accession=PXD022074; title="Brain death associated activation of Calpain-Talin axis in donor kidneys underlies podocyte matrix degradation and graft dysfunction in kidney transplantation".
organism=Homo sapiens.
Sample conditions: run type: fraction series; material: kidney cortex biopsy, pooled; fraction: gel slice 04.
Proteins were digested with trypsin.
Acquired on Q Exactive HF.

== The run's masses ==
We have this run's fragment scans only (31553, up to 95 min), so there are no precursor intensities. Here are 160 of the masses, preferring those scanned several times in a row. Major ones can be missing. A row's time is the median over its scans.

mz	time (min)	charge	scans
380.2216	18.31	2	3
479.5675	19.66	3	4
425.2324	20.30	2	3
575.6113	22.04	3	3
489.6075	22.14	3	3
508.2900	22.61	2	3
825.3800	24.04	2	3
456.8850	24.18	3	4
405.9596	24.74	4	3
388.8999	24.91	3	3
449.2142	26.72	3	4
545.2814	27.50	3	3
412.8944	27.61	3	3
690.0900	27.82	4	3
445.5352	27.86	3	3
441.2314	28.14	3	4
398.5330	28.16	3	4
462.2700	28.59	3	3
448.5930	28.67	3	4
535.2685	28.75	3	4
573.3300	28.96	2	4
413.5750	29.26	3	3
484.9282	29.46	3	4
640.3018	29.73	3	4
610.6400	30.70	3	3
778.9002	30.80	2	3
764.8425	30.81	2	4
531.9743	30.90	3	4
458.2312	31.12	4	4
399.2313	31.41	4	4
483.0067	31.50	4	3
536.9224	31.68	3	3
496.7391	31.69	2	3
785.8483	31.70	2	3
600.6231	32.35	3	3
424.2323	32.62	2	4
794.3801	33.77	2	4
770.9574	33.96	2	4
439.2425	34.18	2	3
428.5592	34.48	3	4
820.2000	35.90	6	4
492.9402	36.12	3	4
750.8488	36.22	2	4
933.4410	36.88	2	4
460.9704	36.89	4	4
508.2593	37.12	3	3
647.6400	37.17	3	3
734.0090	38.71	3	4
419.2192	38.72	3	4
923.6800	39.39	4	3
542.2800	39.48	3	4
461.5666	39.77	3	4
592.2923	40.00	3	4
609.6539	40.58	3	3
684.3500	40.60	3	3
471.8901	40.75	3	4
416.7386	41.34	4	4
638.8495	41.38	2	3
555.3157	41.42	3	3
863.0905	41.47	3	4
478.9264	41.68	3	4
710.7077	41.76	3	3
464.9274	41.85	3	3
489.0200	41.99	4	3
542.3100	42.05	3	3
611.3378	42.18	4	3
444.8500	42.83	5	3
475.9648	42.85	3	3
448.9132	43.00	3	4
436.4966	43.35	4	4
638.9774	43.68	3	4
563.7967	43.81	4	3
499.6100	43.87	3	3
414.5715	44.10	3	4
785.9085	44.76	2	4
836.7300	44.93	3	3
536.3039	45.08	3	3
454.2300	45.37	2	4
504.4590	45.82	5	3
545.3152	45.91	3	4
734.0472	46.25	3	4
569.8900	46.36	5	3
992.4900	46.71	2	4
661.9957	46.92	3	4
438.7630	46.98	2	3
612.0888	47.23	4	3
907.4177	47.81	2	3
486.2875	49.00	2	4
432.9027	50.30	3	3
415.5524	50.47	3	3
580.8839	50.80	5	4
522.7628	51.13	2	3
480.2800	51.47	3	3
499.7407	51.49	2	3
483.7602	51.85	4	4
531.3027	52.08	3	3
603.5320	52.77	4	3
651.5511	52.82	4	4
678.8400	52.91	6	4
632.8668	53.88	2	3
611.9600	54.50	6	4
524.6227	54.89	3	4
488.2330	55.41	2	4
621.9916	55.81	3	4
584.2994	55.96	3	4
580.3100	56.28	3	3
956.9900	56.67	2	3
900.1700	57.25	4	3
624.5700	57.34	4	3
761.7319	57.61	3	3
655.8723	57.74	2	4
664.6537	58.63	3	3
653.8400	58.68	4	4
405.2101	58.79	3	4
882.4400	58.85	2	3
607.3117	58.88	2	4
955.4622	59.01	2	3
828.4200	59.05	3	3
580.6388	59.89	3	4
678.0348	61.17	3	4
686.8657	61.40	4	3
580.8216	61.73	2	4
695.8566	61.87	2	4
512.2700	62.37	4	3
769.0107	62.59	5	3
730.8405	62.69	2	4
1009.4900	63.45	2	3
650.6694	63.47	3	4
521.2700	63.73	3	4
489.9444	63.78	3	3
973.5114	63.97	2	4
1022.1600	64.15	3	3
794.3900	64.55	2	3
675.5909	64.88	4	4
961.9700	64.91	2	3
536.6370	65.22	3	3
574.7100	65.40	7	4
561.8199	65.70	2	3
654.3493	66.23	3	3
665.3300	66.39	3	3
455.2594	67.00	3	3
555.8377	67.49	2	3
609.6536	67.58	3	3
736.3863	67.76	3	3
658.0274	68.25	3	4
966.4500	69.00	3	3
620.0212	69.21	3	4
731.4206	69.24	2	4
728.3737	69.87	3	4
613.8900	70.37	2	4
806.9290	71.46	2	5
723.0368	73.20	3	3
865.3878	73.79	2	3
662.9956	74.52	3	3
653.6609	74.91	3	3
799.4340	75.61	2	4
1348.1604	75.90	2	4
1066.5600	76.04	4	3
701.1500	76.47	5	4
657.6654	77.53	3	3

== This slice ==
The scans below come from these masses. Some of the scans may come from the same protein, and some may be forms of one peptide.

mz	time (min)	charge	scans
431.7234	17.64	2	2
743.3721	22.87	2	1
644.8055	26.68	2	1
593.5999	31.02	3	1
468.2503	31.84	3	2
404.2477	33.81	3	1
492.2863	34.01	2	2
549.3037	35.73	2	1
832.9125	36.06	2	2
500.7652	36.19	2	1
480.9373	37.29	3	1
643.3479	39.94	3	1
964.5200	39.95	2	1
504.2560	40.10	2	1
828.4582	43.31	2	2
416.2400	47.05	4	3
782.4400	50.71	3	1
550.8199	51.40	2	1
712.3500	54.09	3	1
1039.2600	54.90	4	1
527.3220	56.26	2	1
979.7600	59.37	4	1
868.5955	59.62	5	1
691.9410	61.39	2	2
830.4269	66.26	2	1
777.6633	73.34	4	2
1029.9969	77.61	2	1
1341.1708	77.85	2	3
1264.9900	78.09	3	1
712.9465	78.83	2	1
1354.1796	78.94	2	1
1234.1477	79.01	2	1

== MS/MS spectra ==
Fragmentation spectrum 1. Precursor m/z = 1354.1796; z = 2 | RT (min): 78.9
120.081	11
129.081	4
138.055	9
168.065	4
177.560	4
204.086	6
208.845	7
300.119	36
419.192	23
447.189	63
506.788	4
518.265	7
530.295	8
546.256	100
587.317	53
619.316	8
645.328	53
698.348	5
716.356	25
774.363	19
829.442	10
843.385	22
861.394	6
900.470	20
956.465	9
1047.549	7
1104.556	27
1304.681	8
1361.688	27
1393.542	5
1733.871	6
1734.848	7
Proposed sequence: (+26)-SADFVVESIGSEVGSLGFAIEGPSQAK (0.90)
From: Filamin-B (FLNB, O75369)
Fragment annotation:
120.081	11	Imm-F
129.081	4	n/a
138.055	9	n/a
168.065	4	n/a
177.560	4	n/a
204.086	6	n/a
208.845	7	n/a
300.119	36	b3+
419.192	23	a4+
447.189	63	b4+
506.788	4	n/a
518.265	7	n/a
530.295	8	y5+
546.256	100	b5+
587.317	53	y6+
619.316	8	n/a
645.328	53	b6+
698.348	5	y7-H2O+
716.356	25	y7+
774.363	19	b7+
829.442	10	y8+
843.385	22	b8-H2O+
861.394	6	b8+
900.470	20	y9+
956.465	9	b9-H2O+
1047.549	7	y10+
1104.556	27	y11+
1304.681	8	y13+
1361.688	27	y14+
1393.542	5	n/a
1733.871	6	y18+
1734.848	7	n/a

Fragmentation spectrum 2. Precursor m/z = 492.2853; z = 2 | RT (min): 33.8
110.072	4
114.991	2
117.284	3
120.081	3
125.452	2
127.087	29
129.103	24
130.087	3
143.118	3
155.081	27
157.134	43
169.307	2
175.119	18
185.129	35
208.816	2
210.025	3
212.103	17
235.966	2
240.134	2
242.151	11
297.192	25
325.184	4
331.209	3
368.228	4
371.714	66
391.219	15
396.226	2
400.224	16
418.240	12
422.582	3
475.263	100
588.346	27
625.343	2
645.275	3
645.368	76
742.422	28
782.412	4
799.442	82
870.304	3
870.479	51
Proposed sequence: IAGPGLGSGVR (0.99)
From: Filamin-B (FLNB, O75369)
Fragment annotation:
110.072	4	n/a
114.991	2	n/a
117.284	3	n/a
120.081	3	n/a
125.452	2	n/a
127.087	29	GP-CO internal
129.103	24	n/a
130.087	3	n/a
143.118	3	n/a
155.081	27	GP internal
157.134	43	a2+
169.307	2	n/a
175.119	18	y1+
185.129	35	b2+
208.816	2	n/a
210.025	3	n/a
212.103	17	GPG internal
235.966	2	n/a
240.134	2	n/a
242.151	11	b3+
297.192	25	n/a
325.184	4	GPGL internal
331.209	3	y3+
368.228	4	a5+
371.714	66	y8++
391.219	15	y9-H2O++
396.226	2	b5+
400.224	16	y9++
418.240	12	y4+
422.582	3	n/a
475.263	100	y5+
588.346	27	y6+
625.343	2	n/a
645.275	3	n/a
645.368	76	y7+
742.422	28	y8+
782.412	4	y9-NH3+
799.442	82	y9+
870.304	3	n/a
870.479	51	y10+

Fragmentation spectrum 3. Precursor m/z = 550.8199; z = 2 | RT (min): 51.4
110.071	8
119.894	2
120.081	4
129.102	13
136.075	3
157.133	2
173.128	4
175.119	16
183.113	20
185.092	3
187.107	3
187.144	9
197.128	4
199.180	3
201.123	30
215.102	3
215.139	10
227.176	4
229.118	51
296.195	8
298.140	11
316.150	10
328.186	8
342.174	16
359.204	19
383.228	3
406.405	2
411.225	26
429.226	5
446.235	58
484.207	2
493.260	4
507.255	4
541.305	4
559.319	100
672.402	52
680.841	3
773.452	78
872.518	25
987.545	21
Proposed sequence: LDVTILSPSR (0.99)
From: Filamin-B (FLNB, O75369)
Fragment annotation:
110.071	8	n/a
119.894	2	n/a
120.081	4	n/a
129.102	13	n/a
136.075	3	n/a
157.133	2	n/a
173.128	4	n/a
175.119	16	y1+
183.113	20	n/a
185.092	3	SP internal
187.107	3	DV-CO internal
187.144	9	TI-CO internal
197.128	4	TI-H2O internal
199.180	3	IL-CO internal
201.123	30	a2+
215.102	3	DV internal
215.139	10	TI internal
227.176	4	IL internal
229.118	51	b2+
296.195	8	n/a
298.140	11	DVT-H2O internal
316.150	10	DVT internal
328.186	8	b3+
342.174	16	y3-NH3+
359.204	19	y3+
383.228	3	n/a
406.405	2	n/a
411.225	26	b4-H2O+
429.226	5	n/a
446.235	58	y4+
484.207	2	n/a
493.260	4	n/a
507.255	4	n/a
541.305	4	y5-H2O+
559.319	100	y5+
672.402	52	y6+
680.841	3	n/a
773.452	78	y7+
872.518	25	y8+
987.545	21	y9+

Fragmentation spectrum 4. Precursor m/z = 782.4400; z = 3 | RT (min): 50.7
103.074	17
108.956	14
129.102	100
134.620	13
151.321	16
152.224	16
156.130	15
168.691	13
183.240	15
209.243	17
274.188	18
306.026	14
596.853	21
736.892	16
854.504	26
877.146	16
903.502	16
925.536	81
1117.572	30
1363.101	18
Proposed sequence: ARVLQSFTVDSSKAGLAPLEVR via the M+1 peak (0.60)
From: Filamin-B (FLNB, O75369), if the peptide is right
Fragment annotation:
103.074	17	n/a
108.956	14	n/a
129.102	100	n/a
134.620	13	n/a
151.321	16	n/a
152.224	16	n/a
156.130	15	n/a
168.691	13	n/a
183.240	15	n/a
209.243	17	n/a
274.188	18	y2+
306.026	14	n/a
596.853	21	n/a
736.892	16	b14-H2O++
854.504	26	y8+
877.146	16	n/a
903.502	16	b8+
925.536	81	y9+
1117.572	30	n/a
1363.101	18	n/a

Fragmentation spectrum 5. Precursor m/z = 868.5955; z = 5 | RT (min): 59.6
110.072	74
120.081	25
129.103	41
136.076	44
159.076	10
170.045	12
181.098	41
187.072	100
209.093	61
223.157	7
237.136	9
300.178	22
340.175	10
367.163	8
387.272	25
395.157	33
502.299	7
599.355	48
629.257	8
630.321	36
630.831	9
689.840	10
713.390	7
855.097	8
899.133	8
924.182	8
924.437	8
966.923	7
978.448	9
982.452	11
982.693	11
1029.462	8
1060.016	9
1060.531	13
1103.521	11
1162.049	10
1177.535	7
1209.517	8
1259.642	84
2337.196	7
Proposed sequence: EPGEYAVHIM(ox)C(cam)DDEDIKDSPYMAFIHPATGGYNPDLVR (0.50); EPGEYAVHIMC(cam)DDEDIKDSPYM(ox)AFIHPATGGYNPDLVR (0.10)
The doubt is over which residue is modified.
From: Filamin-B (FLNB, O75369), if the peptide is right
Fragment annotation for the leading candidate:
110.072	74	Imm-H
120.081	25	Imm-F
129.103	41	n/a
136.076	44	Imm-Y
159.076	10	TG internal
170.045	12	n/a
181.098	41	n/a
187.072	100	GE internal
209.093	61	b2-H2O+
223.157	7	n/a
237.136	9	VH internal
300.178	22	y5++
340.175	10	n/a
367.163	8	n/a
387.272	25	y3+
395.157	33	b4-H2O+
502.299	7	y4+
599.355	48	y5+
629.257	8	b6-H2O+
630.321	36	y12++
630.831	9	n/a
689.840	10	y13-H2O++
713.390	7	y6+
855.097	8	n/a
899.133	8	n/a
924.182	8	n/a
924.437	8	n/a
966.923	7	n/a
978.448	9	b9-H2O+
982.452	11	n/a
982.693	11	n/a
1029.462	8	n/a
1060.016	9	y19++
1060.531	13	n/a
1103.521	11	y20++
1162.049	10	n/a
1177.535	7	n/a
1209.517	8	b32+++
1259.642	84	y12+
2337.196	7	n/a

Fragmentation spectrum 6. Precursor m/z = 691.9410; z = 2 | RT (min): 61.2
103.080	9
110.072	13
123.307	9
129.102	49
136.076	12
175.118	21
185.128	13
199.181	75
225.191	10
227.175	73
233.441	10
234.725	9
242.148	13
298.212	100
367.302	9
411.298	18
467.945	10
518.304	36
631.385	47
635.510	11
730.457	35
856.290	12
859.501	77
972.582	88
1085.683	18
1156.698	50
Proposed sequence: LIALLEVLSQKR (0.99)
From: Filamin-B (FLNB, O75369) (or a close relative)
Fragment annotation:
103.080	9	n/a
110.072	13	n/a
123.307	9	n/a
129.102	49	n/a
136.076	12	n/a
175.118	21	y1+
185.128	13	IA internal
199.181	75	a2+
225.191	10	n/a
227.175	73	b2+
233.441	10	n/a
234.725	9	n/a
242.148	13	n/a
298.212	100	b3+
367.302	9	n/a
411.298	18	b4+
467.945	10	n/a
518.304	36	y4+
631.385	47	y5+
635.510	11	n/a
730.457	35	y6+
856.290	12	n/a
859.501	77	y7+
972.582	88	y8+
1085.683	18	y9+
1156.698	50	y10+

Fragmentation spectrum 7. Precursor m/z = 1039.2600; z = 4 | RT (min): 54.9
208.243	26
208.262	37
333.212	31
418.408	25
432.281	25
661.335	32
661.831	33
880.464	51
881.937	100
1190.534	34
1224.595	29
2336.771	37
Proposed sequence: GDFNKTGLVEPVNVVDNGDGTHTVTYTPSQEGPYMVSVK via the M+2 peak (0.35); GDFNKTGLVEPVNVVDN(deam)GDGTHTVTYTPSQEGPYMVSVK via the M+1 peak (0.20)
A deamidated peptide is hard to tell from a heavier isotope of the unmodified one.
From: a variant or close relative of Filamin-B (FLNB, O75369), if the peptide is right
Fragment annotation for the leading candidate:
208.243	26	n/a
208.262	37	n/a
333.212	31	y3+
418.408	25	n/a
432.281	25	y4+
661.335	32	y12++
661.831	33	y12++ isotope
880.464	51	y8+
881.937	100	n/a
1190.534	34	n/a
1224.595	29	y11+
2336.771	37	n/a

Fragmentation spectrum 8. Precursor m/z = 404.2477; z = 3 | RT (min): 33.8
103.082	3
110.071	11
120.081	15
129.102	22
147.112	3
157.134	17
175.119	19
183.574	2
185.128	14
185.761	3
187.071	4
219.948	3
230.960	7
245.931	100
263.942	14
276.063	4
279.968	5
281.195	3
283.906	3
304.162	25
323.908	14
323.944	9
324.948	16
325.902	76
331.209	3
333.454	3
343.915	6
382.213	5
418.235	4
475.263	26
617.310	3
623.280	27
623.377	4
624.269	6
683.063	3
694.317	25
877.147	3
Against scan 2, the neutral mass is about 227.17 Da heavier. The peaks in common include that scan's y1+, y3+ and y5+.
Proposed sequence: VKIAGPGLGSGVR (0.90)
From: Filamin-B (FLNB, O75369)
Fragment annotation:
103.082	3	n/a
110.071	11	n/a
120.081	15	n/a
129.102	22	n/a
147.112	3	n/a
157.134	17	n/a
175.119	19	y1+
183.574	2	n/a
185.128	14	n/a
185.761	3	n/a
187.071	4	n/a
219.948	3	n/a
230.960	7	n/a
245.931	100	n/a
263.942	14	n/a
276.063	4	n/a
279.968	5	n/a
281.195	3	n/a
283.906	3	n/a
304.162	25	n/a
323.908	14	n/a
323.944	9	n/a
324.948	16	n/a
325.902	76	n/a
331.209	3	y3+
333.454	3	n/a
343.915	6	n/a
382.213	5	n/a
418.235	4	n/a
475.263	26	y5+
617.310	3	n/a
623.280	27	n/a
623.377	4	n/a
624.269	6	n/a
683.063	3	n/a
694.317	25	n/a
877.147	3	n/a

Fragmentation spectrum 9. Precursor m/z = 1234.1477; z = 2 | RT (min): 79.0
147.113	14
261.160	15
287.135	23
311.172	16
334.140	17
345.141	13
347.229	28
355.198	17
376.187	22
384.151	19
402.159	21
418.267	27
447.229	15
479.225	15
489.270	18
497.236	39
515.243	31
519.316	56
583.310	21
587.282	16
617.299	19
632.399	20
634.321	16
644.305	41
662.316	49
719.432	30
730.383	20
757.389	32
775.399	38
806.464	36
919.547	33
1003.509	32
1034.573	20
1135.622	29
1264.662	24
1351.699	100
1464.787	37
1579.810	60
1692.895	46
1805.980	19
Proposed sequence: LGSAADFLLDISETDLSSLTASIK (0.99)
From: Filamin-B (FLNB, O75369)
Fragment annotation:
147.113	14	y1+
261.160	15	FL internal
287.135	23	GSAA internal
311.172	16	b4-H2O+
334.140	17	ADF internal
345.141	13	SAAD internal
347.229	28	y3+
355.198	17	n/a
376.187	22	DFL internal
384.151	19	n/a
402.159	21	n/a
418.267	27	y4+
447.229	15	n/a
479.225	15	n/a
489.270	18	DFLL internal
497.236	39	b6-H2O+
515.243	31	b6+
519.316	56	y5+
583.310	21	n/a
587.282	16	n/a
617.299	19	n/a
632.399	20	y6+
634.321	16	a7+
644.305	41	b7-H2O+
662.316	49	b7+
719.432	30	y7+
730.383	20	n/a
757.389	32	b8-H2O+
775.399	38	b8+
806.464	36	y8+
919.547	33	y9+
1003.509	32	b10+
1034.573	20	y10+
1135.622	29	y11+
1264.662	24	y12+
1351.699	100	y13+
1464.787	37	y14+
1579.810	60	y15+
1692.895	46	y16+
1805.980	19	y17+

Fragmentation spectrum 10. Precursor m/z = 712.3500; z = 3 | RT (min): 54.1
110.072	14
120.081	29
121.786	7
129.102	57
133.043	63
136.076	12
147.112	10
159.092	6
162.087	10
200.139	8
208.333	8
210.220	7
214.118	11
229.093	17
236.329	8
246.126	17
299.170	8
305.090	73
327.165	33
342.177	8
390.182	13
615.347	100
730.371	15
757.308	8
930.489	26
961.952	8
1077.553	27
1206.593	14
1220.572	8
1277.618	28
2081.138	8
Proposed sequence: SGC(cam)IVNNLAEFTVDPKDAGK (0.90)
From: Filamin-B (FLNB, O75369)
Fragment annotation:
110.072	14	n/a
120.081	29	Imm-F
121.786	7	n/a
129.102	57	y1-H2O+
133.043	63	Imm-C(cam)
136.076	12	n/a
147.112	10	y1+
159.092	6	n/a
162.087	10	n/a
200.139	8	n/a
208.333	8	n/a
210.220	7	n/a
214.118	11	VN internal
229.093	17	NN internal
236.329	8	n/a
246.126	17	n/a
299.170	8	y6-H2O++
305.090	73	b3+
327.165	33	n/a
342.177	8	NNL internal
390.182	13	n/a
615.347	100	y6+
730.371	15	y7+
757.308	8	n/a
930.489	26	y9+
961.952	8	n/a
1077.553	27	y10+
1206.593	14	y11+
1220.572	8	n/a
1277.618	28	n/a
2081.138	8	n/a

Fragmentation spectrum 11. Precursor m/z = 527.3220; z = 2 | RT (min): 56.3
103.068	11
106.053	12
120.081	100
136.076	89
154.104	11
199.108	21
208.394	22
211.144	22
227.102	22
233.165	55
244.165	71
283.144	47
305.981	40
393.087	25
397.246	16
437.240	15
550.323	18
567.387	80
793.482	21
Proposed sequence: LFPEPLLPK (0.65)
From: [F-actin]-monooxygenase MICAL3 (MICAL3, Q7RTP6), if the peptide is right
Fragment annotation:
103.068	11	n/a
106.053	12	n/a
120.081	100	Imm-F
136.076	89	n/a
154.104	11	n/a
199.108	21	PE-CO internal
208.394	22	n/a
211.144	22	PL internal
227.102	22	PE internal
233.165	55	a2+
244.165	71	y2+
283.144	47	n/a
305.981	40	n/a
393.087	25	n/a
397.246	16	y7++
437.240	15	PEPL internal
550.323	18	PEPLL internal
567.387	80	y5+
793.482	21	y7+

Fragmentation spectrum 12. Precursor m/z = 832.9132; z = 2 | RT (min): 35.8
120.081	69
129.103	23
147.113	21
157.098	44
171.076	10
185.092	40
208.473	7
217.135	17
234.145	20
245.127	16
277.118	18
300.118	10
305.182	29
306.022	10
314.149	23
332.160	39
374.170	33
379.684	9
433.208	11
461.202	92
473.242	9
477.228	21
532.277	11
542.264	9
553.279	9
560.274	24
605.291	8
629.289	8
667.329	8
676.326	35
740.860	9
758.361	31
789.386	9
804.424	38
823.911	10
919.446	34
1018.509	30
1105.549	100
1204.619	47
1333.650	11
Proposed sequence: SPFEVSVDKAQGDASK (0.99)
From: Filamin-B (FLNB, O75369)
Fragment annotation:
120.081	69	Imm-F
129.103	23	y1-H2O+
147.113	21	y1+
157.098	44	a2+
171.076	10	n/a
185.092	40	b2+
208.473	7	n/a
217.135	17	PF-CO internal
234.145	20	y2+
245.127	16	PF internal
277.118	18	FE internal
300.118	10	n/a
305.182	29	y3+
306.022	10	n/a
314.149	23	b3-H2O+
332.160	39	b3+
374.170	33	PFE internal
379.684	9	n/a
433.208	11	a4+
461.202	92	b4+
473.242	9	PFEV internal
477.228	21	y5+
532.277	11	a5+
542.264	9	b5-H2O+
553.279	9	y11++
560.274	24	b5+
605.291	8	y6+
629.289	8	b6-H2O+
667.329	8	y13++
676.326	35	y7+
740.860	9	y14++
758.361	31	n/a
789.386	9	y15++
804.424	38	y8+
823.911	10	prec-H2O++
919.446	34	y9+
1018.509	30	y10+
1105.549	100	y11+
1204.619	47	y12+
1333.650	11	y13+

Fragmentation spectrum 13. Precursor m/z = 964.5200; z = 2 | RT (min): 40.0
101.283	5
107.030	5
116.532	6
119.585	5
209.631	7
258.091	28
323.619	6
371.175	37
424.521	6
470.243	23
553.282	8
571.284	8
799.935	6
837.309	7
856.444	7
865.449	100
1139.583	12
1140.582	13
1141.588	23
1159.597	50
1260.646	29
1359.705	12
Proposed sequence: VVPC(cam)LVTPVTGRENSTAK (0.60)
From: Filamin-B (FLNB, O75369), if the peptide is right
Fragment annotation:
101.283	5	n/a
107.030	5	n/a
116.532	6	n/a
119.585	5	n/a
209.631	7	n/a
258.091	28	PC(cam) internal
323.619	6	n/a
371.175	37	PC(cam)L internal
424.521	6	n/a
470.243	23	VPC(cam)L internal
553.282	8	n/a
571.284	8	n/a
799.935	6	n/a
837.309	7	n/a
856.444	7	y16-H2O++
865.449	100	y16++
1139.583	12	n/a
1140.582	13	n/a
1141.588	23	y11-H2O+
1159.597	50	y11+
1260.646	29	y12+
1359.705	12	y13+

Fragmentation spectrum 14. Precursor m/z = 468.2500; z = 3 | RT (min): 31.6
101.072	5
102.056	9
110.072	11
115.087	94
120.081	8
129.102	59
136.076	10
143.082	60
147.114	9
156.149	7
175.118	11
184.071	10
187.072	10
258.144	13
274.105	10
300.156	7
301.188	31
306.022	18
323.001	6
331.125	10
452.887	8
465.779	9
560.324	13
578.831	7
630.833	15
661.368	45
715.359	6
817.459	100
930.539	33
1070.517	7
Proposed sequence: AAGSGELGVTMKGPK (0.99)
From: Filamin-B (FLNB, O75369)
Fragment annotation:
101.072	5	n/a
102.056	9	Imm-E
110.072	11	n/a
115.087	94	a2+
120.081	8	n/a
129.102	59	y1-H2O+
136.076	10	n/a
143.082	60	b2+
147.114	9	y1+
156.149	7	n/a
175.118	11	n/a
184.071	10	n/a
187.072	10	GE internal
258.144	13	GVT internal
274.105	10	SGE internal
300.156	7	GEL internal
301.188	31	y3+
306.022	18	n/a
323.001	6	n/a
331.125	10	GSGE internal
452.887	8	n/a
465.779	9	y9++
560.324	13	y5+
578.831	7	n/a
630.833	15	y13++
661.368	45	y6+
715.359	6	n/a
817.459	100	y8+
930.539	33	y9+
1070.517	7	n/a

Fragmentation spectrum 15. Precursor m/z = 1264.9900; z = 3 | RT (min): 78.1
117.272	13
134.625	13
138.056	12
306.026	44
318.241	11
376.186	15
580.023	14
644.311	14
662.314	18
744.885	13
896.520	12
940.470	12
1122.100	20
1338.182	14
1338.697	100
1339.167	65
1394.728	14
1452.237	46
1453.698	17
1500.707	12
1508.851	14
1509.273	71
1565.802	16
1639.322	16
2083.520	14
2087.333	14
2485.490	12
Proposed sequence: LGSAADFLLDISETDLSSLTASIKAPSGRDEPC(cam)LLK via the M+2 peak (0.60)
From: Filamin-B (FLNB, O75369), if the peptide is right
Fragment annotation:
117.272	13	n/a
134.625	13	n/a
138.056	12	n/a
306.026	44	n/a
318.241	11	n/a
376.186	15	n/a
580.023	14	n/a
644.311	14	n/a
662.314	18	b7+
744.885	13	n/a
896.520	12	n/a
940.470	12	n/a
1122.100	20	y21++
1338.182	14	y25++
1338.697	100	n/a
1339.167	65	n/a
1394.728	14	y26++
1452.237	46	y27++
1453.698	17	n/a
1500.707	12	n/a
1508.851	14	n/a
1509.273	71	n/a
1565.802	16	n/a
1639.322	16	n/a
2083.520	14	n/a
2087.333	14	n/a
2485.490	12	n/a

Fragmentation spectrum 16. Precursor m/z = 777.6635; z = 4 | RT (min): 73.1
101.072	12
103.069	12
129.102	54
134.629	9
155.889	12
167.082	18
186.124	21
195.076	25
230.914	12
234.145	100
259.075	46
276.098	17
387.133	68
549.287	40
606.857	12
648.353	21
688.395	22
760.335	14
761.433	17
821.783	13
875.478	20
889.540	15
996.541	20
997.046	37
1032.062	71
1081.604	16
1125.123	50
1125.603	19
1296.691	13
Proposed sequence: QM(ox)QLENVSVALEFLDRESIKLVSIDSK (0.90)
From: Filamin-B (FLNB, O75369) (or a close relative)
Fragment annotation:
101.072	12	a1+
103.069	12	n/a
129.102	54	y1-H2O+
134.629	9	n/a
155.889	12	n/a
167.082	18	n/a
186.124	21	n/a
195.076	25	n/a
230.914	12	n/a
234.145	100	y2+
259.075	46	b2-NH3+
276.098	17	b2+
387.133	68	b3-NH3+
549.287	40	y5+
606.857	12	n/a
648.353	21	y6+
688.395	22	y18+++
760.335	14	b6+
761.433	17	y7+
821.783	13	n/a
875.478	20	y15++
889.540	15	y8+
996.541	20	y17++
997.046	37	y17++ isotope
1032.062	71	y18++
1081.604	16	y19++
1125.123	50	y20++
1125.603	19	n/a
1296.691	13	n/a

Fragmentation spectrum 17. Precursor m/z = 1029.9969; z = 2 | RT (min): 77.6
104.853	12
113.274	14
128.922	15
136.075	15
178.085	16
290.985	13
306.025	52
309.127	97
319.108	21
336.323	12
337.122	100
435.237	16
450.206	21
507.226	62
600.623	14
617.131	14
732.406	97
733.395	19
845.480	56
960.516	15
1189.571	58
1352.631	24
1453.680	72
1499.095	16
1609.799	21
Proposed sequence: (+26)-YM(ox)IGVTYGGDDIPLSPYR (0.90)
From: Filamin-B (FLNB, O75369)
Fragment annotation:
104.853	12	n/a
113.274	14	n/a
128.922	15	n/a
136.075	15	Imm-Y
178.085	16	n/a
290.985	13	n/a
306.025	52	n/a
309.127	97	a2+
319.108	21	b2-H2O+
336.323	12	n/a
337.122	100	b2+
435.237	16	y3+
450.206	21	b3+
507.226	62	b4+
600.623	14	n/a
617.131	14	n/a
732.406	97	y6+
733.395	19	n/a
845.480	56	y7+
960.516	15	y8+
1189.571	58	y11+
1352.631	24	y12+
1453.680	72	y13+
1499.095	16	n/a
1609.799	21	y15+

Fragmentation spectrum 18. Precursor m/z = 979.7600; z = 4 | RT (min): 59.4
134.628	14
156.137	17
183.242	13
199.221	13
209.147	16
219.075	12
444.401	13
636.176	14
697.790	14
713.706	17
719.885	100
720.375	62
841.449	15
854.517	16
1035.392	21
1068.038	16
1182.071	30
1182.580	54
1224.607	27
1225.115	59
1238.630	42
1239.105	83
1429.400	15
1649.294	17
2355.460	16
Proposed sequence: RGELAGPGFEGPGGEPIREVEPMLPPSSSEPILVEQR via the M+2 peak (0.60)
From: Rho guanine nucleotide exchange factor 17 (ARHGEF17, Q96PE2), if the peptide is right
Fragment annotation:
134.628	14	n/a
156.137	17	n/a
183.242	13	n/a
199.221	13	n/a
209.147	16	n/a
219.075	12	n/a
444.401	13	n/a
636.176	14	n/a
697.790	14	n/a
713.706	17	n/a
719.885	100	y13++
720.375	62	n/a
841.449	15	n/a
854.517	16	y7+
1035.392	21	n/a
1068.038	16	b21++
1182.071	30	n/a
1182.580	54	n/a
1224.607	27	n/a
1225.115	59	n/a
1238.630	42	b24++
1239.105	83	n/a
1429.400	15	n/a
1649.294	17	n/a
2355.460	16	n/a

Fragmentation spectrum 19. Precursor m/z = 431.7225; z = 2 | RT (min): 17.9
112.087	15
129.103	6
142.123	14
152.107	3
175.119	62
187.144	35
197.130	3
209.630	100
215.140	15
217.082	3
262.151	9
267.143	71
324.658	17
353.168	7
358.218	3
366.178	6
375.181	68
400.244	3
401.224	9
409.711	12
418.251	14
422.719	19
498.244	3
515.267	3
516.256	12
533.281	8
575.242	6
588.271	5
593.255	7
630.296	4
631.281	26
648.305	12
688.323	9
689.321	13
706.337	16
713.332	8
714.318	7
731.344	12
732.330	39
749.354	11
Proposed sequence: ITDDSRR (0.98)
From: Filamin-B (FLNB, O75369)
Fragment annotation:
112.087	15	Imm-R-NH3
129.103	6	n/a
142.123	14	n/a
152.107	3	n/a
175.119	62	y1+
187.144	35	a2+
197.130	3	b2-H2O+
209.630	100	n/a
215.140	15	b2+
217.082	3	TD internal
262.151	9	n/a
267.143	71	y4++
324.658	17	y5++
353.168	7	n/a
358.218	3	n/a
366.178	6	y6-H2O++
375.181	68	y6++
400.244	3	y3-H2O+
401.224	9	y3-NH3+
409.711	12	n/a
418.251	14	y3+
422.719	19	prec-H2O++
498.244	3	n/a
515.267	3	y4-H2O+
516.256	12	y4-NH3+
533.281	8	y4+
575.242	6	n/a
588.271	5	n/a
593.255	7	n/a
630.296	4	y5-H2O+
631.281	26	y5-NH3+
648.305	12	y5+
688.323	9	b6+
689.321	13	n/a
706.337	16	n/a
713.332	8	n/a
714.318	7	n/a
731.344	12	y6-H2O+
732.330	39	y6-NH3+
749.354	11	y6+

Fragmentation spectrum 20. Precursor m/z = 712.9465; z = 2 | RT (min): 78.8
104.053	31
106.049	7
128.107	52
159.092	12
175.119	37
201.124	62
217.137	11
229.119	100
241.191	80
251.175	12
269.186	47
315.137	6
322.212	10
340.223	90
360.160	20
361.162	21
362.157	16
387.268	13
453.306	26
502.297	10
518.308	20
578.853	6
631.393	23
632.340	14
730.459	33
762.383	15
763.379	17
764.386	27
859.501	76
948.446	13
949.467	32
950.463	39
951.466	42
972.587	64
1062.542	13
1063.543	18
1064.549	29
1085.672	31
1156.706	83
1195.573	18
Relative to scan 6, the neutral mass is about 42.01 Da heavier. Recurring here: that scan's y1+, y4+, y5+, y6+, y7+, y8+, y9+ and y10+. Moved by the same mass: that scan's b2+ to 269.186, b3+ to 340.223, b4+ to 453.306.
Proposed sequence: (ac)-LIALLEVLSQKR (0.55)
From: Filamin-B (FLNB, O75369) (or a close relative), if the peptide is right
Fragment annotation:
104.053	31	n/a
106.049	7	n/a
128.107	52	a1+
159.092	12	n/a
175.119	37	y1+
201.124	62	LS internal
217.137	11	n/a
229.119	100	EV internal
241.191	80	a2+
251.175	12	b2-H2O+
269.186	47	b2+
315.137	6	n/a
322.212	10	b3-H2O+
340.223	90	b3+
360.160	20	n/a
361.162	21	n/a
362.157	16	n/a
387.268	13	n/a
453.306	26	b4+
502.297	10	n/a
518.308	20	y4+
578.853	6	y10++
631.393	23	y5+
632.340	14	n/a
730.459	33	y6+
762.383	15	n/a
763.379	17	n/a
764.386	27	n/a
859.501	76	y7+
948.446	13	n/a
949.467	32	n/a
950.463	39	n/a
951.466	42	n/a
972.587	64	y8+
1062.542	13	n/a
1063.543	18	n/a
1064.549	29	n/a
1085.672	31	y9+
1156.706	83	y10+
1195.573	18	n/a

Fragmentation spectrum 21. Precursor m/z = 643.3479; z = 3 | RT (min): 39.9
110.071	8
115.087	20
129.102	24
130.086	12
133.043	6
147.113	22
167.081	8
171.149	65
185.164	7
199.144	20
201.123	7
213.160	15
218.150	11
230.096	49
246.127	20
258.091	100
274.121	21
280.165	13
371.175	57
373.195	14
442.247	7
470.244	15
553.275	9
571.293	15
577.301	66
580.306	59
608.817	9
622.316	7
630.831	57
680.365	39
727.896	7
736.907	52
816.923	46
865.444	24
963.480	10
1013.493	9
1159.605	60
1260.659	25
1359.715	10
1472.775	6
Proposed sequence: VVPC(cam)LVTPVTGRENSTAK (0.99)
From: Filamin-B (FLNB, O75369)
Fragment annotation:
110.071	8	n/a
115.087	20	n/a
129.102	24	y1-H2O+
130.086	12	y1-NH3+
133.043	6	Imm-C(cam)
147.113	22	y1+
167.081	8	n/a
171.149	65	a2+
185.164	7	LV-CO internal
199.144	20	b2+
201.123	7	y2-NH3+
213.160	15	LV internal
218.150	11	y2+
230.096	49	PC(cam)-CO internal
246.127	20	C(cam)L-CO internal
258.091	100	PC(cam) internal
274.121	21	C(cam)L internal
280.165	13	n/a
371.175	57	PC(cam)L internal
373.195	14	n/a
442.247	7	n/a
470.244	15	VPC(cam)L internal
553.275	9	n/a
571.293	15	PC(cam)LVT internal
577.301	66	y16+++
580.306	59	y11++
608.817	9	n/a
622.316	7	y12-NH3++
630.831	57	y12++
680.365	39	y13++
727.896	7	y14-H2O++
736.907	52	y14++
816.923	46	y15++
865.444	24	y16++
963.480	10	y9+
1013.493	9	n/a
1159.605	60	y11+
1260.659	25	y12+
1359.715	10	y13+
1472.775	6	n/a

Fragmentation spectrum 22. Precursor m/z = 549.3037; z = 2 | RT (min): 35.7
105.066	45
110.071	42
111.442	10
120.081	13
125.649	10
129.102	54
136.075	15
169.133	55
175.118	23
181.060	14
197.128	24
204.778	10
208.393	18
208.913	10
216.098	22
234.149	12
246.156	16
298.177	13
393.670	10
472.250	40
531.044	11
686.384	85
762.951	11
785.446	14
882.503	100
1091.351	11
Proposed sequence: SQPVTLPEAR (0.99)
From: [F-actin]-monooxygenase MICAL3 (MICAL3, Q7RTP6)
Fragment annotation:
105.066	45	n/a
110.071	42	n/a
111.442	10	n/a
120.081	13	n/a
125.649	10	n/a
129.102	54	n/a
136.075	15	n/a
169.133	55	PV-CO internal
175.118	23	y1+
181.060	14	n/a
197.128	24	PV internal
204.778	10	n/a
208.393	18	n/a
208.913	10	n/a
216.098	22	b2+
234.149	12	n/a
246.156	16	y2+
298.177	13	PVT internal
393.670	10	n/a
472.250	40	y4+
531.044	11	n/a
686.384	85	y6+
762.951	11	n/a
785.446	14	y7+
882.503	100	y8+
1091.351	11	n/a

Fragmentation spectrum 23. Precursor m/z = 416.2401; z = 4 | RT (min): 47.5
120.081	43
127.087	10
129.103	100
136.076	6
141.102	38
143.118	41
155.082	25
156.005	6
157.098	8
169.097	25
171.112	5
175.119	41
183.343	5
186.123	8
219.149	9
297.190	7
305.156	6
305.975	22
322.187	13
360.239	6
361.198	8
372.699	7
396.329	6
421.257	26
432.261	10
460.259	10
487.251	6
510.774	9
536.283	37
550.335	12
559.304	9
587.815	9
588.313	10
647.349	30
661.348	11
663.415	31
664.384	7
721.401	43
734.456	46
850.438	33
Proposed sequence: IKVFGPGIEGKDVFR (0.99)
From: Filamin-B (FLNB, O75369)
Fragment annotation:
120.081	43	Imm-F
127.087	10	GP-CO internal
129.103	100	n/a
136.076	6	n/a
141.102	38	n/a
143.118	41	GI-CO internal
155.082	25	GP internal
156.005	6	n/a
157.098	8	n/a
169.097	25	n/a
171.112	5	GI internal
175.119	41	y1+
183.343	5	n/a
186.123	8	GK internal
219.149	9	n/a
297.190	7	n/a
305.156	6	n/a
305.975	22	n/a
322.187	13	y2+
360.239	6	n/a
361.198	8	n/a
372.699	7	n/a
396.329	6	n/a
421.257	26	y3+
432.261	10	KVFG internal
460.259	10	n/a
487.251	6	n/a
510.774	9	y9++
536.283	37	y4+
550.335	12	n/a
559.304	9	y10++
587.815	9	y11++
588.313	10	y11++ isotope
647.349	30	y5-NH3+
661.348	11	y12++
663.415	31	n/a
664.384	7	y5+
721.401	43	y6+
734.456	46	n/a
850.438	33	y7+

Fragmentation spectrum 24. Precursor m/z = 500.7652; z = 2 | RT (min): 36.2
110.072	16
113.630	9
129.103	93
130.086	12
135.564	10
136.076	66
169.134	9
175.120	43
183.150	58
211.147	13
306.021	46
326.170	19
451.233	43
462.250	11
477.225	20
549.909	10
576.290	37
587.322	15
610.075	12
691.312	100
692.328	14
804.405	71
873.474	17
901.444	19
Proposed sequence: VPLDVAC(cam)AR (0.99)
From: Plectin (PLEC, Q15149)
Fragment annotation:
110.072	16	n/a
113.630	9	n/a
129.103	93	n/a
130.086	12	n/a
135.564	10	n/a
136.076	66	n/a
169.134	9	a2+
175.120	43	y1+
183.150	58	PL-CO internal
211.147	13	PL internal
306.021	46	n/a
326.170	19	PLD internal
451.233	43	y8++
462.250	11	n/a
477.225	20	y4+
549.909	10	n/a
576.290	37	y5+
587.322	15	n/a
610.075	12	n/a
691.312	100	n/a
692.328	14	n/a
804.405	71	y7+
873.474	17	n/a
901.444	19	n/a

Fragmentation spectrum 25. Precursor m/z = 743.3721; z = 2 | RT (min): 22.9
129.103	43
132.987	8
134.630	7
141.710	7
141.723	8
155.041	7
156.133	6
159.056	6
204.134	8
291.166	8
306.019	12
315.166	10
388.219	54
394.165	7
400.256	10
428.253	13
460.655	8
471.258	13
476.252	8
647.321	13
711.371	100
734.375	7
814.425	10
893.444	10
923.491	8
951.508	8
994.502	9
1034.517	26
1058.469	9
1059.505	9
Proposed sequence: KGEITGEVHM(ox)PSGK (0.99)
From: Filamin-B (FLNB, O75369)
Fragment annotation:
129.103	43	y1-H2O+
132.987	8	n/a
134.630	7	n/a
141.710	7	n/a
141.723	8	n/a
155.041	7	n/a
156.133	6	n/a
159.056	6	n/a
204.134	8	y2+
291.166	8	y3+
306.019	12	n/a
315.166	10	b3+
388.219	54	y4+
394.165	7	n/a
400.256	10	a4+
428.253	13	b4+
460.655	8	n/a
471.258	13	y5-CH4SO+
476.252	8	b9++
647.321	13	n/a
711.371	100	prec-CH4SO++
734.375	7	prec-H2O++
814.425	10	b8+
893.444	10	y9-CH4SO+
923.491	8	a9+
951.508	8	b9+
994.502	9	y10-CH4SO+
1034.517	26	n/a
1058.469	9	n/a
1059.505	9	n/a

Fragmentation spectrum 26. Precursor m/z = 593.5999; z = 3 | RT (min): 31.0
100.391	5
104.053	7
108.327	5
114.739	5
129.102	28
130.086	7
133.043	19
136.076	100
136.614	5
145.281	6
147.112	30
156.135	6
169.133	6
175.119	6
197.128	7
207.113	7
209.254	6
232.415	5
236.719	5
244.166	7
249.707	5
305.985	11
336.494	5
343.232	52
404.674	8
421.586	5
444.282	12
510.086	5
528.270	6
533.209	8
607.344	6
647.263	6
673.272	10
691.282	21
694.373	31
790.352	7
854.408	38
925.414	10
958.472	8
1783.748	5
Proposed sequence: NRM(ox)DGTYAC(cam)SYTPVK (0.99)
From: Filamin-B (FLNB, O75369)
Fragment annotation:
100.391	5	n/a
104.053	7	Imm-M
108.327	5	n/a
114.739	5	n/a
129.102	28	y1-H2O+
130.086	7	y1-NH3+
133.043	19	Imm-C(cam)
136.076	100	Imm-Y
136.614	5	n/a
145.281	6	n/a
147.112	30	y1+
156.135	6	n/a
169.133	6	PV-CO internal
175.119	6	n/a
197.128	7	PV internal
207.113	7	n/a
209.254	6	n/a
232.415	5	n/a
236.719	5	n/a
244.166	7	n/a
249.707	5	n/a
305.985	11	n/a
336.494	5	n/a
343.232	52	y3+
404.674	8	n/a
421.586	5	n/a
444.282	12	y4+
510.086	5	n/a
528.270	6	n/a
533.209	8	b4+
607.344	6	y5+
647.263	6	n/a
673.272	10	b6-H2O+
691.282	21	b6+
694.373	31	y6+
790.352	7	b7-CH4SO+
854.408	38	y7+
925.414	10	n/a
958.472	8	n/a
1783.748	5	n/a

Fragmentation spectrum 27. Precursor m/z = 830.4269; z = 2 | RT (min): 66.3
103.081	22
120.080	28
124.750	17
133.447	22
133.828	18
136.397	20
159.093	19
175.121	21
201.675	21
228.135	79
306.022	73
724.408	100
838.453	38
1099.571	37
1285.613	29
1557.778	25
Proposed sequence: LNFWNFNPNPLQR (0.90)
From: Sodium-coupled monocarboxylate transporter 1 (SLC5A8, Q8N695)
Fragment annotation:
103.081	22	n/a
120.080	28	Imm-F
124.750	17	n/a
133.447	22	n/a
133.828	18	n/a
136.397	20	n/a
159.093	19	Imm-W
175.121	21	y1+
201.675	21	n/a
228.135	79	b2+
306.022	73	n/a
724.408	100	y6+
838.453	38	y7+
1099.571	37	y9+
1285.613	29	n/a
1557.778	25	n/a

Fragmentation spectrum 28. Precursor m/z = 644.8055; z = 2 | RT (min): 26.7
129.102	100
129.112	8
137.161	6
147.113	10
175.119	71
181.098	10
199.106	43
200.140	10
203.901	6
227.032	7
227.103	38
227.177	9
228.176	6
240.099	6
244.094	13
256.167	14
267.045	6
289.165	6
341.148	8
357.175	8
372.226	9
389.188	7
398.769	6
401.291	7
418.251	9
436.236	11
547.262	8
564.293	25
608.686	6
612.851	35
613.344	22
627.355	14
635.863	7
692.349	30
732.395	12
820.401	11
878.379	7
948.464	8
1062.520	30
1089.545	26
Proposed sequence: none found

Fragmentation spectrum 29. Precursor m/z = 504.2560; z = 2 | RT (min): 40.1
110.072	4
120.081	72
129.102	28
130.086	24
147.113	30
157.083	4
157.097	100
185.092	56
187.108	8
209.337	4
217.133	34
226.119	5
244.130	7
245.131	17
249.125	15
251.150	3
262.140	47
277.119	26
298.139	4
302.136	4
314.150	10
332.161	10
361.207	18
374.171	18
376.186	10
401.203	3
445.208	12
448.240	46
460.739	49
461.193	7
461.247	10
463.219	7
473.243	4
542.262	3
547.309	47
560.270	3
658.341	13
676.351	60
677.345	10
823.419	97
Against scan 12, the neutral mass is about 657.31 Da lighter. Shared peaks include that scan's b2+, b3+, b5+ and y1+. Shifted by that mass, divided by the ion's charge: scan 12's y11+ to 448.240 (y4+ here), y12+ to 547.309 (y5+ here), y13+ to 676.351 (y6+ here), y15++ to 460.739 (y8++ here).
Proposed sequence: SPFEVSVDK (0.99)
From: Filamin-B (FLNB, O75369)
Fragment annotation:
110.072	4	n/a
120.081	72	Imm-F
129.102	28	y1-H2O+
130.086	24	y1-NH3+
147.113	30	y1+
157.083	4	n/a
157.097	100	a2+
185.092	56	b2+
187.108	8	VS internal
209.337	4	n/a
217.133	34	PF-CO internal
226.119	5	n/a
244.130	7	y2-H2O+
245.131	17	PF internal
249.125	15	FE-CO internal
251.150	3	n/a
262.140	47	y2+
277.119	26	FE internal
298.139	4	n/a
302.136	4	SVD internal
314.150	10	b3-H2O+
332.161	10	b3+
361.207	18	y3+
374.171	18	PFE internal
376.186	10	FEV internal
401.203	3	VSVD internal
445.208	12	n/a
448.240	46	y4+
460.739	49	y8++
461.193	7	n/a
461.247	10	n/a
463.219	7	FEVS internal
473.243	4	PFEV internal
542.262	3	b5-H2O+
547.309	47	y5+
560.270	3	b5+
658.341	13	y6-H2O+
676.351	60	y6+
677.345	10	n/a
823.419	97	y7+

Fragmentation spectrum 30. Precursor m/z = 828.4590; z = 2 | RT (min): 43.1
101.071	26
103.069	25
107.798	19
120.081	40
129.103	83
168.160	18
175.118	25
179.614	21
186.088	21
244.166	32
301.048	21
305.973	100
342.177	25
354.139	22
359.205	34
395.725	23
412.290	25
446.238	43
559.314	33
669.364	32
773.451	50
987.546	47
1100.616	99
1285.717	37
Relative to scan 3, the neutral mass is about 555.28 Da heavier. The peaks in common include scan 3's y1+, y3+, y4+, y5+, y7+ and y9+.
Proposed sequence: GAGGQGKLDVTILSPSR (0.99)
From: Filamin-B (FLNB, O75369)
Fragment annotation:
101.071	26	a2+
103.069	25	n/a
107.798	19	n/a
120.081	40	n/a
129.103	83	n/a
168.160	18	n/a
175.118	25	y1+
179.614	21	n/a
186.088	21	b3+
244.166	32	n/a
301.048	21	n/a
305.973	100	n/a
342.177	25	y3-NH3+
354.139	22	b5-NH3+
359.205	34	y3+
395.725	23	n/a
412.290	25	n/a
446.238	43	y4+
559.314	33	y5+
669.364	32	b8+
773.451	50	y7+
987.546	47	y9+
1100.616	99	y10+
1285.717	37	n/a

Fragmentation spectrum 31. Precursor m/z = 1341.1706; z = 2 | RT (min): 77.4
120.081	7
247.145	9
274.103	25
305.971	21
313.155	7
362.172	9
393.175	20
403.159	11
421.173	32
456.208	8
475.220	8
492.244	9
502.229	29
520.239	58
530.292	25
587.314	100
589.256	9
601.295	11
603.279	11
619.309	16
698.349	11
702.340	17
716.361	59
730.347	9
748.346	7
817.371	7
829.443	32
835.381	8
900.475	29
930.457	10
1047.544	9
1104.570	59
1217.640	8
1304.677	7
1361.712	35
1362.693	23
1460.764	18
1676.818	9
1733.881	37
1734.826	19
Compared with scan 1, the neutral mass is about 26.02 Da lighter. Shared peaks include scan 1's y7+, y8+, y9+, y10+, y11+, y13+, y14+ and y18+. Shifted by that mass: scan 1's b3+ to 274.103, b4+ to 421.173, b5+ to 520.239, b6+ to 619.309, b7+ to 748.346.
Proposed sequence: SADFVVESIGSEVGSLGFAIEGPSQAK (0.99)
From: Filamin-B (FLNB, O75369)
Fragment annotation:
120.081	7	Imm-F
247.145	9	FV internal
274.103	25	b3+
305.971	21	n/a
313.155	7	n/a
362.172	9	DFV internal
393.175	20	a4+
403.159	11	b4-H2O+
421.173	32	b4+
456.208	8	n/a
475.220	8	n/a
492.244	9	a5+
502.229	29	b5-H2O+
520.239	58	b5+
530.292	25	y5+
587.314	100	y6+
589.256	9	n/a
601.295	11	b6-H2O+
603.279	11	n/a
619.309	16	b6+
698.349	11	y7-H2O+
702.340	17	n/a
716.361	59	y7+
730.347	9	b7-H2O+
748.346	7	b7+
817.371	7	b8-H2O+
829.443	32	y8+
835.381	8	b8+
900.475	29	y9+
930.457	10	b9-H2O+
1047.544	9	y10+
1104.570	59	y11+
1217.640	8	y12+
1304.677	7	y13+
1361.712	35	y14+
1362.693	23	n/a
1460.764	18	y15+
1676.818	9	y17+
1733.881	37	y18+
1734.826	19	n/a

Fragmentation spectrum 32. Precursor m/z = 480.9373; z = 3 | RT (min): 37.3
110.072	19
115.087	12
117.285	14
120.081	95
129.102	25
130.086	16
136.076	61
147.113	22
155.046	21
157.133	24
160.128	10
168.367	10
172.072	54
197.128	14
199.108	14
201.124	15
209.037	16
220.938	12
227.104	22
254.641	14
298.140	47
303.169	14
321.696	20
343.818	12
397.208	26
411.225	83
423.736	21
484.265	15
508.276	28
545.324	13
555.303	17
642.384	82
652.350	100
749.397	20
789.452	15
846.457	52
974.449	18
Proposed sequence: ALPEALPPPATAHR (0.90)
From: Rho guanine nucleotide exchange factor 17 (ARHGEF17, Q96PE2)
Fragment annotation:
110.072	19	Imm-H
115.087	12	n/a
117.285	14	n/a
120.081	95	n/a
129.102	25	n/a
130.086	16	n/a
136.076	61	n/a
147.113	22	n/a
155.046	21	n/a
157.133	24	a2+
160.128	10	n/a
168.367	10	n/a
172.072	54	n/a
197.128	14	n/a
199.108	14	n/a
201.124	15	n/a
209.037	16	n/a
220.938	12	n/a
227.104	22	n/a
254.641	14	n/a
298.140	47	PEA internal
303.169	14	n/a
321.696	20	n/a
343.818	12	n/a
397.208	26	n/a
411.225	83	b4+
423.736	21	y8++
484.265	15	y4+
508.276	28	PEALP internal
545.324	13	n/a
555.303	17	y5+
642.384	82	n/a
652.350	100	y6+
749.397	20	y7+
789.452	15	b8+
846.457	52	y8+
974.449	18	n/a

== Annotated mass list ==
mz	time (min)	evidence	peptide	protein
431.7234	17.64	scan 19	ITDDSRR	FLNB
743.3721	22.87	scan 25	KGEITGEVHM(ox)PSGK	FLNB
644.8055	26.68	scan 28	unknown	-
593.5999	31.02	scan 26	NRM(ox)DGTYAC(cam)SYTPVK	FLNB
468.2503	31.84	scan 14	AAGSGELGVTMKGPK	FLNB
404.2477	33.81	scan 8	VKIAGPGLGSGVR	FLNB
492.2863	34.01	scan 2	IAGPGLGSGVR	FLNB
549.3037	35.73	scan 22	SQPVTLPEAR	MICAL3
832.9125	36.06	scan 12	SPFEVSVDKAQGDASK	FLNB
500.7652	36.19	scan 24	VPLDVAC(cam)AR	PLEC
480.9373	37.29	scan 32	ALPEALPPPATAHR	ARHGEF17
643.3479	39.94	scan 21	VVPC(cam)LVTPVTGRENSTAK	FLNB
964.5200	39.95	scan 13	VVPC(cam)LVTPVTGRENSTAK (uncertain)	FLNB, if the peptide is right
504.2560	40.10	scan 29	SPFEVSVDK	FLNB
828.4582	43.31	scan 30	GAGGQGKLDVTILSPSR	FLNB
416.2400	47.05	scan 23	IKVFGPGIEGKDVFR	FLNB
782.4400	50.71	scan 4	ARVLQSFTVDSSKAGLAPLEVR via the M+1 peak (uncertain)	FLNB, if the peptide is right
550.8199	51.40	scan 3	LDVTILSPSR	FLNB
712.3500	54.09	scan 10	SGC(cam)IVNNLAEFTVDPKDAGK	FLNB
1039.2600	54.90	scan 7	GDFNKTGLVEPVNVVDNGDGTHTVTYTPSQEGPYMVSVK via the M+2 peak (only a guess)	a variant or close relative of FLNB, if the peptide is right
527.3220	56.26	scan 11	LFPEPLLPK (uncertain)	MICAL3, if the peptide is right
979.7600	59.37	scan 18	RGELAGPGFEGPGGEPIREVEPMLPPSSSEPILVEQR via the M+2 peak (uncertain)	ARHGEF17, if the peptide is right
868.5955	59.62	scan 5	EPGEYAVHIM(ox)C(cam)DDEDIKDSPYMAFIHPATGGYNPDLVR (only a guess)	FLNB, if the peptide is right
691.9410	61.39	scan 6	LIALLEVLSQKR	FLNB (or a close relative)
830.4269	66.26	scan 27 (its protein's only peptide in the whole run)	LNFWNFNPNPLQR	SLC5A8 (rests on one peptide)
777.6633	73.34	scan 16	QM(ox)QLENVSVALEFLDRESIKLVSIDSK	FLNB (or a close relative)
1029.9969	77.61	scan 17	(+26)-YM(ox)IGVTYGGDDIPLSPYR	FLNB
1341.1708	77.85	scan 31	SADFVVESIGSEVGSLGFAIEGPSQAK	FLNB
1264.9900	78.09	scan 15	LGSAADFLLDISETDLSSLTASIKAPSGRDEPC(cam)LLK via the M+2 peak (uncertain)	FLNB, if the peptide is right
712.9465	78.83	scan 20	(ac)-LIALLEVLSQKR (uncertain)	FLNB (or a close relative), if the peptide is right
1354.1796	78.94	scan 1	(+26)-SADFVVESIGSEVGSLGFAIEGPSQAK	FLNB
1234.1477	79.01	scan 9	LGSAADFLLDISETDLSSLTASIK	FLNB

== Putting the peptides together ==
- Scans 1, 2, 3, 6, 8, 9, 10, 12, 14, 16, 17, 19, 21, 23, 25, 26, 29, 30 and 31: 18 peptides of Filamin-B (FLNB, O75369). These scans cover residues 50-61, 74-100, 341-356, 481-495, 567-593, 658-677, 698-712, 970-986, 988-1005, 1231-1245, 1424-1436, 1588-1605, 1757-1770, 1908-1914 and 1920-1943 of its 2602 residues. 2 of the peptides could also come from a close relative. Scans 4, 5, 7, 13, 15 and 20 may belong here too.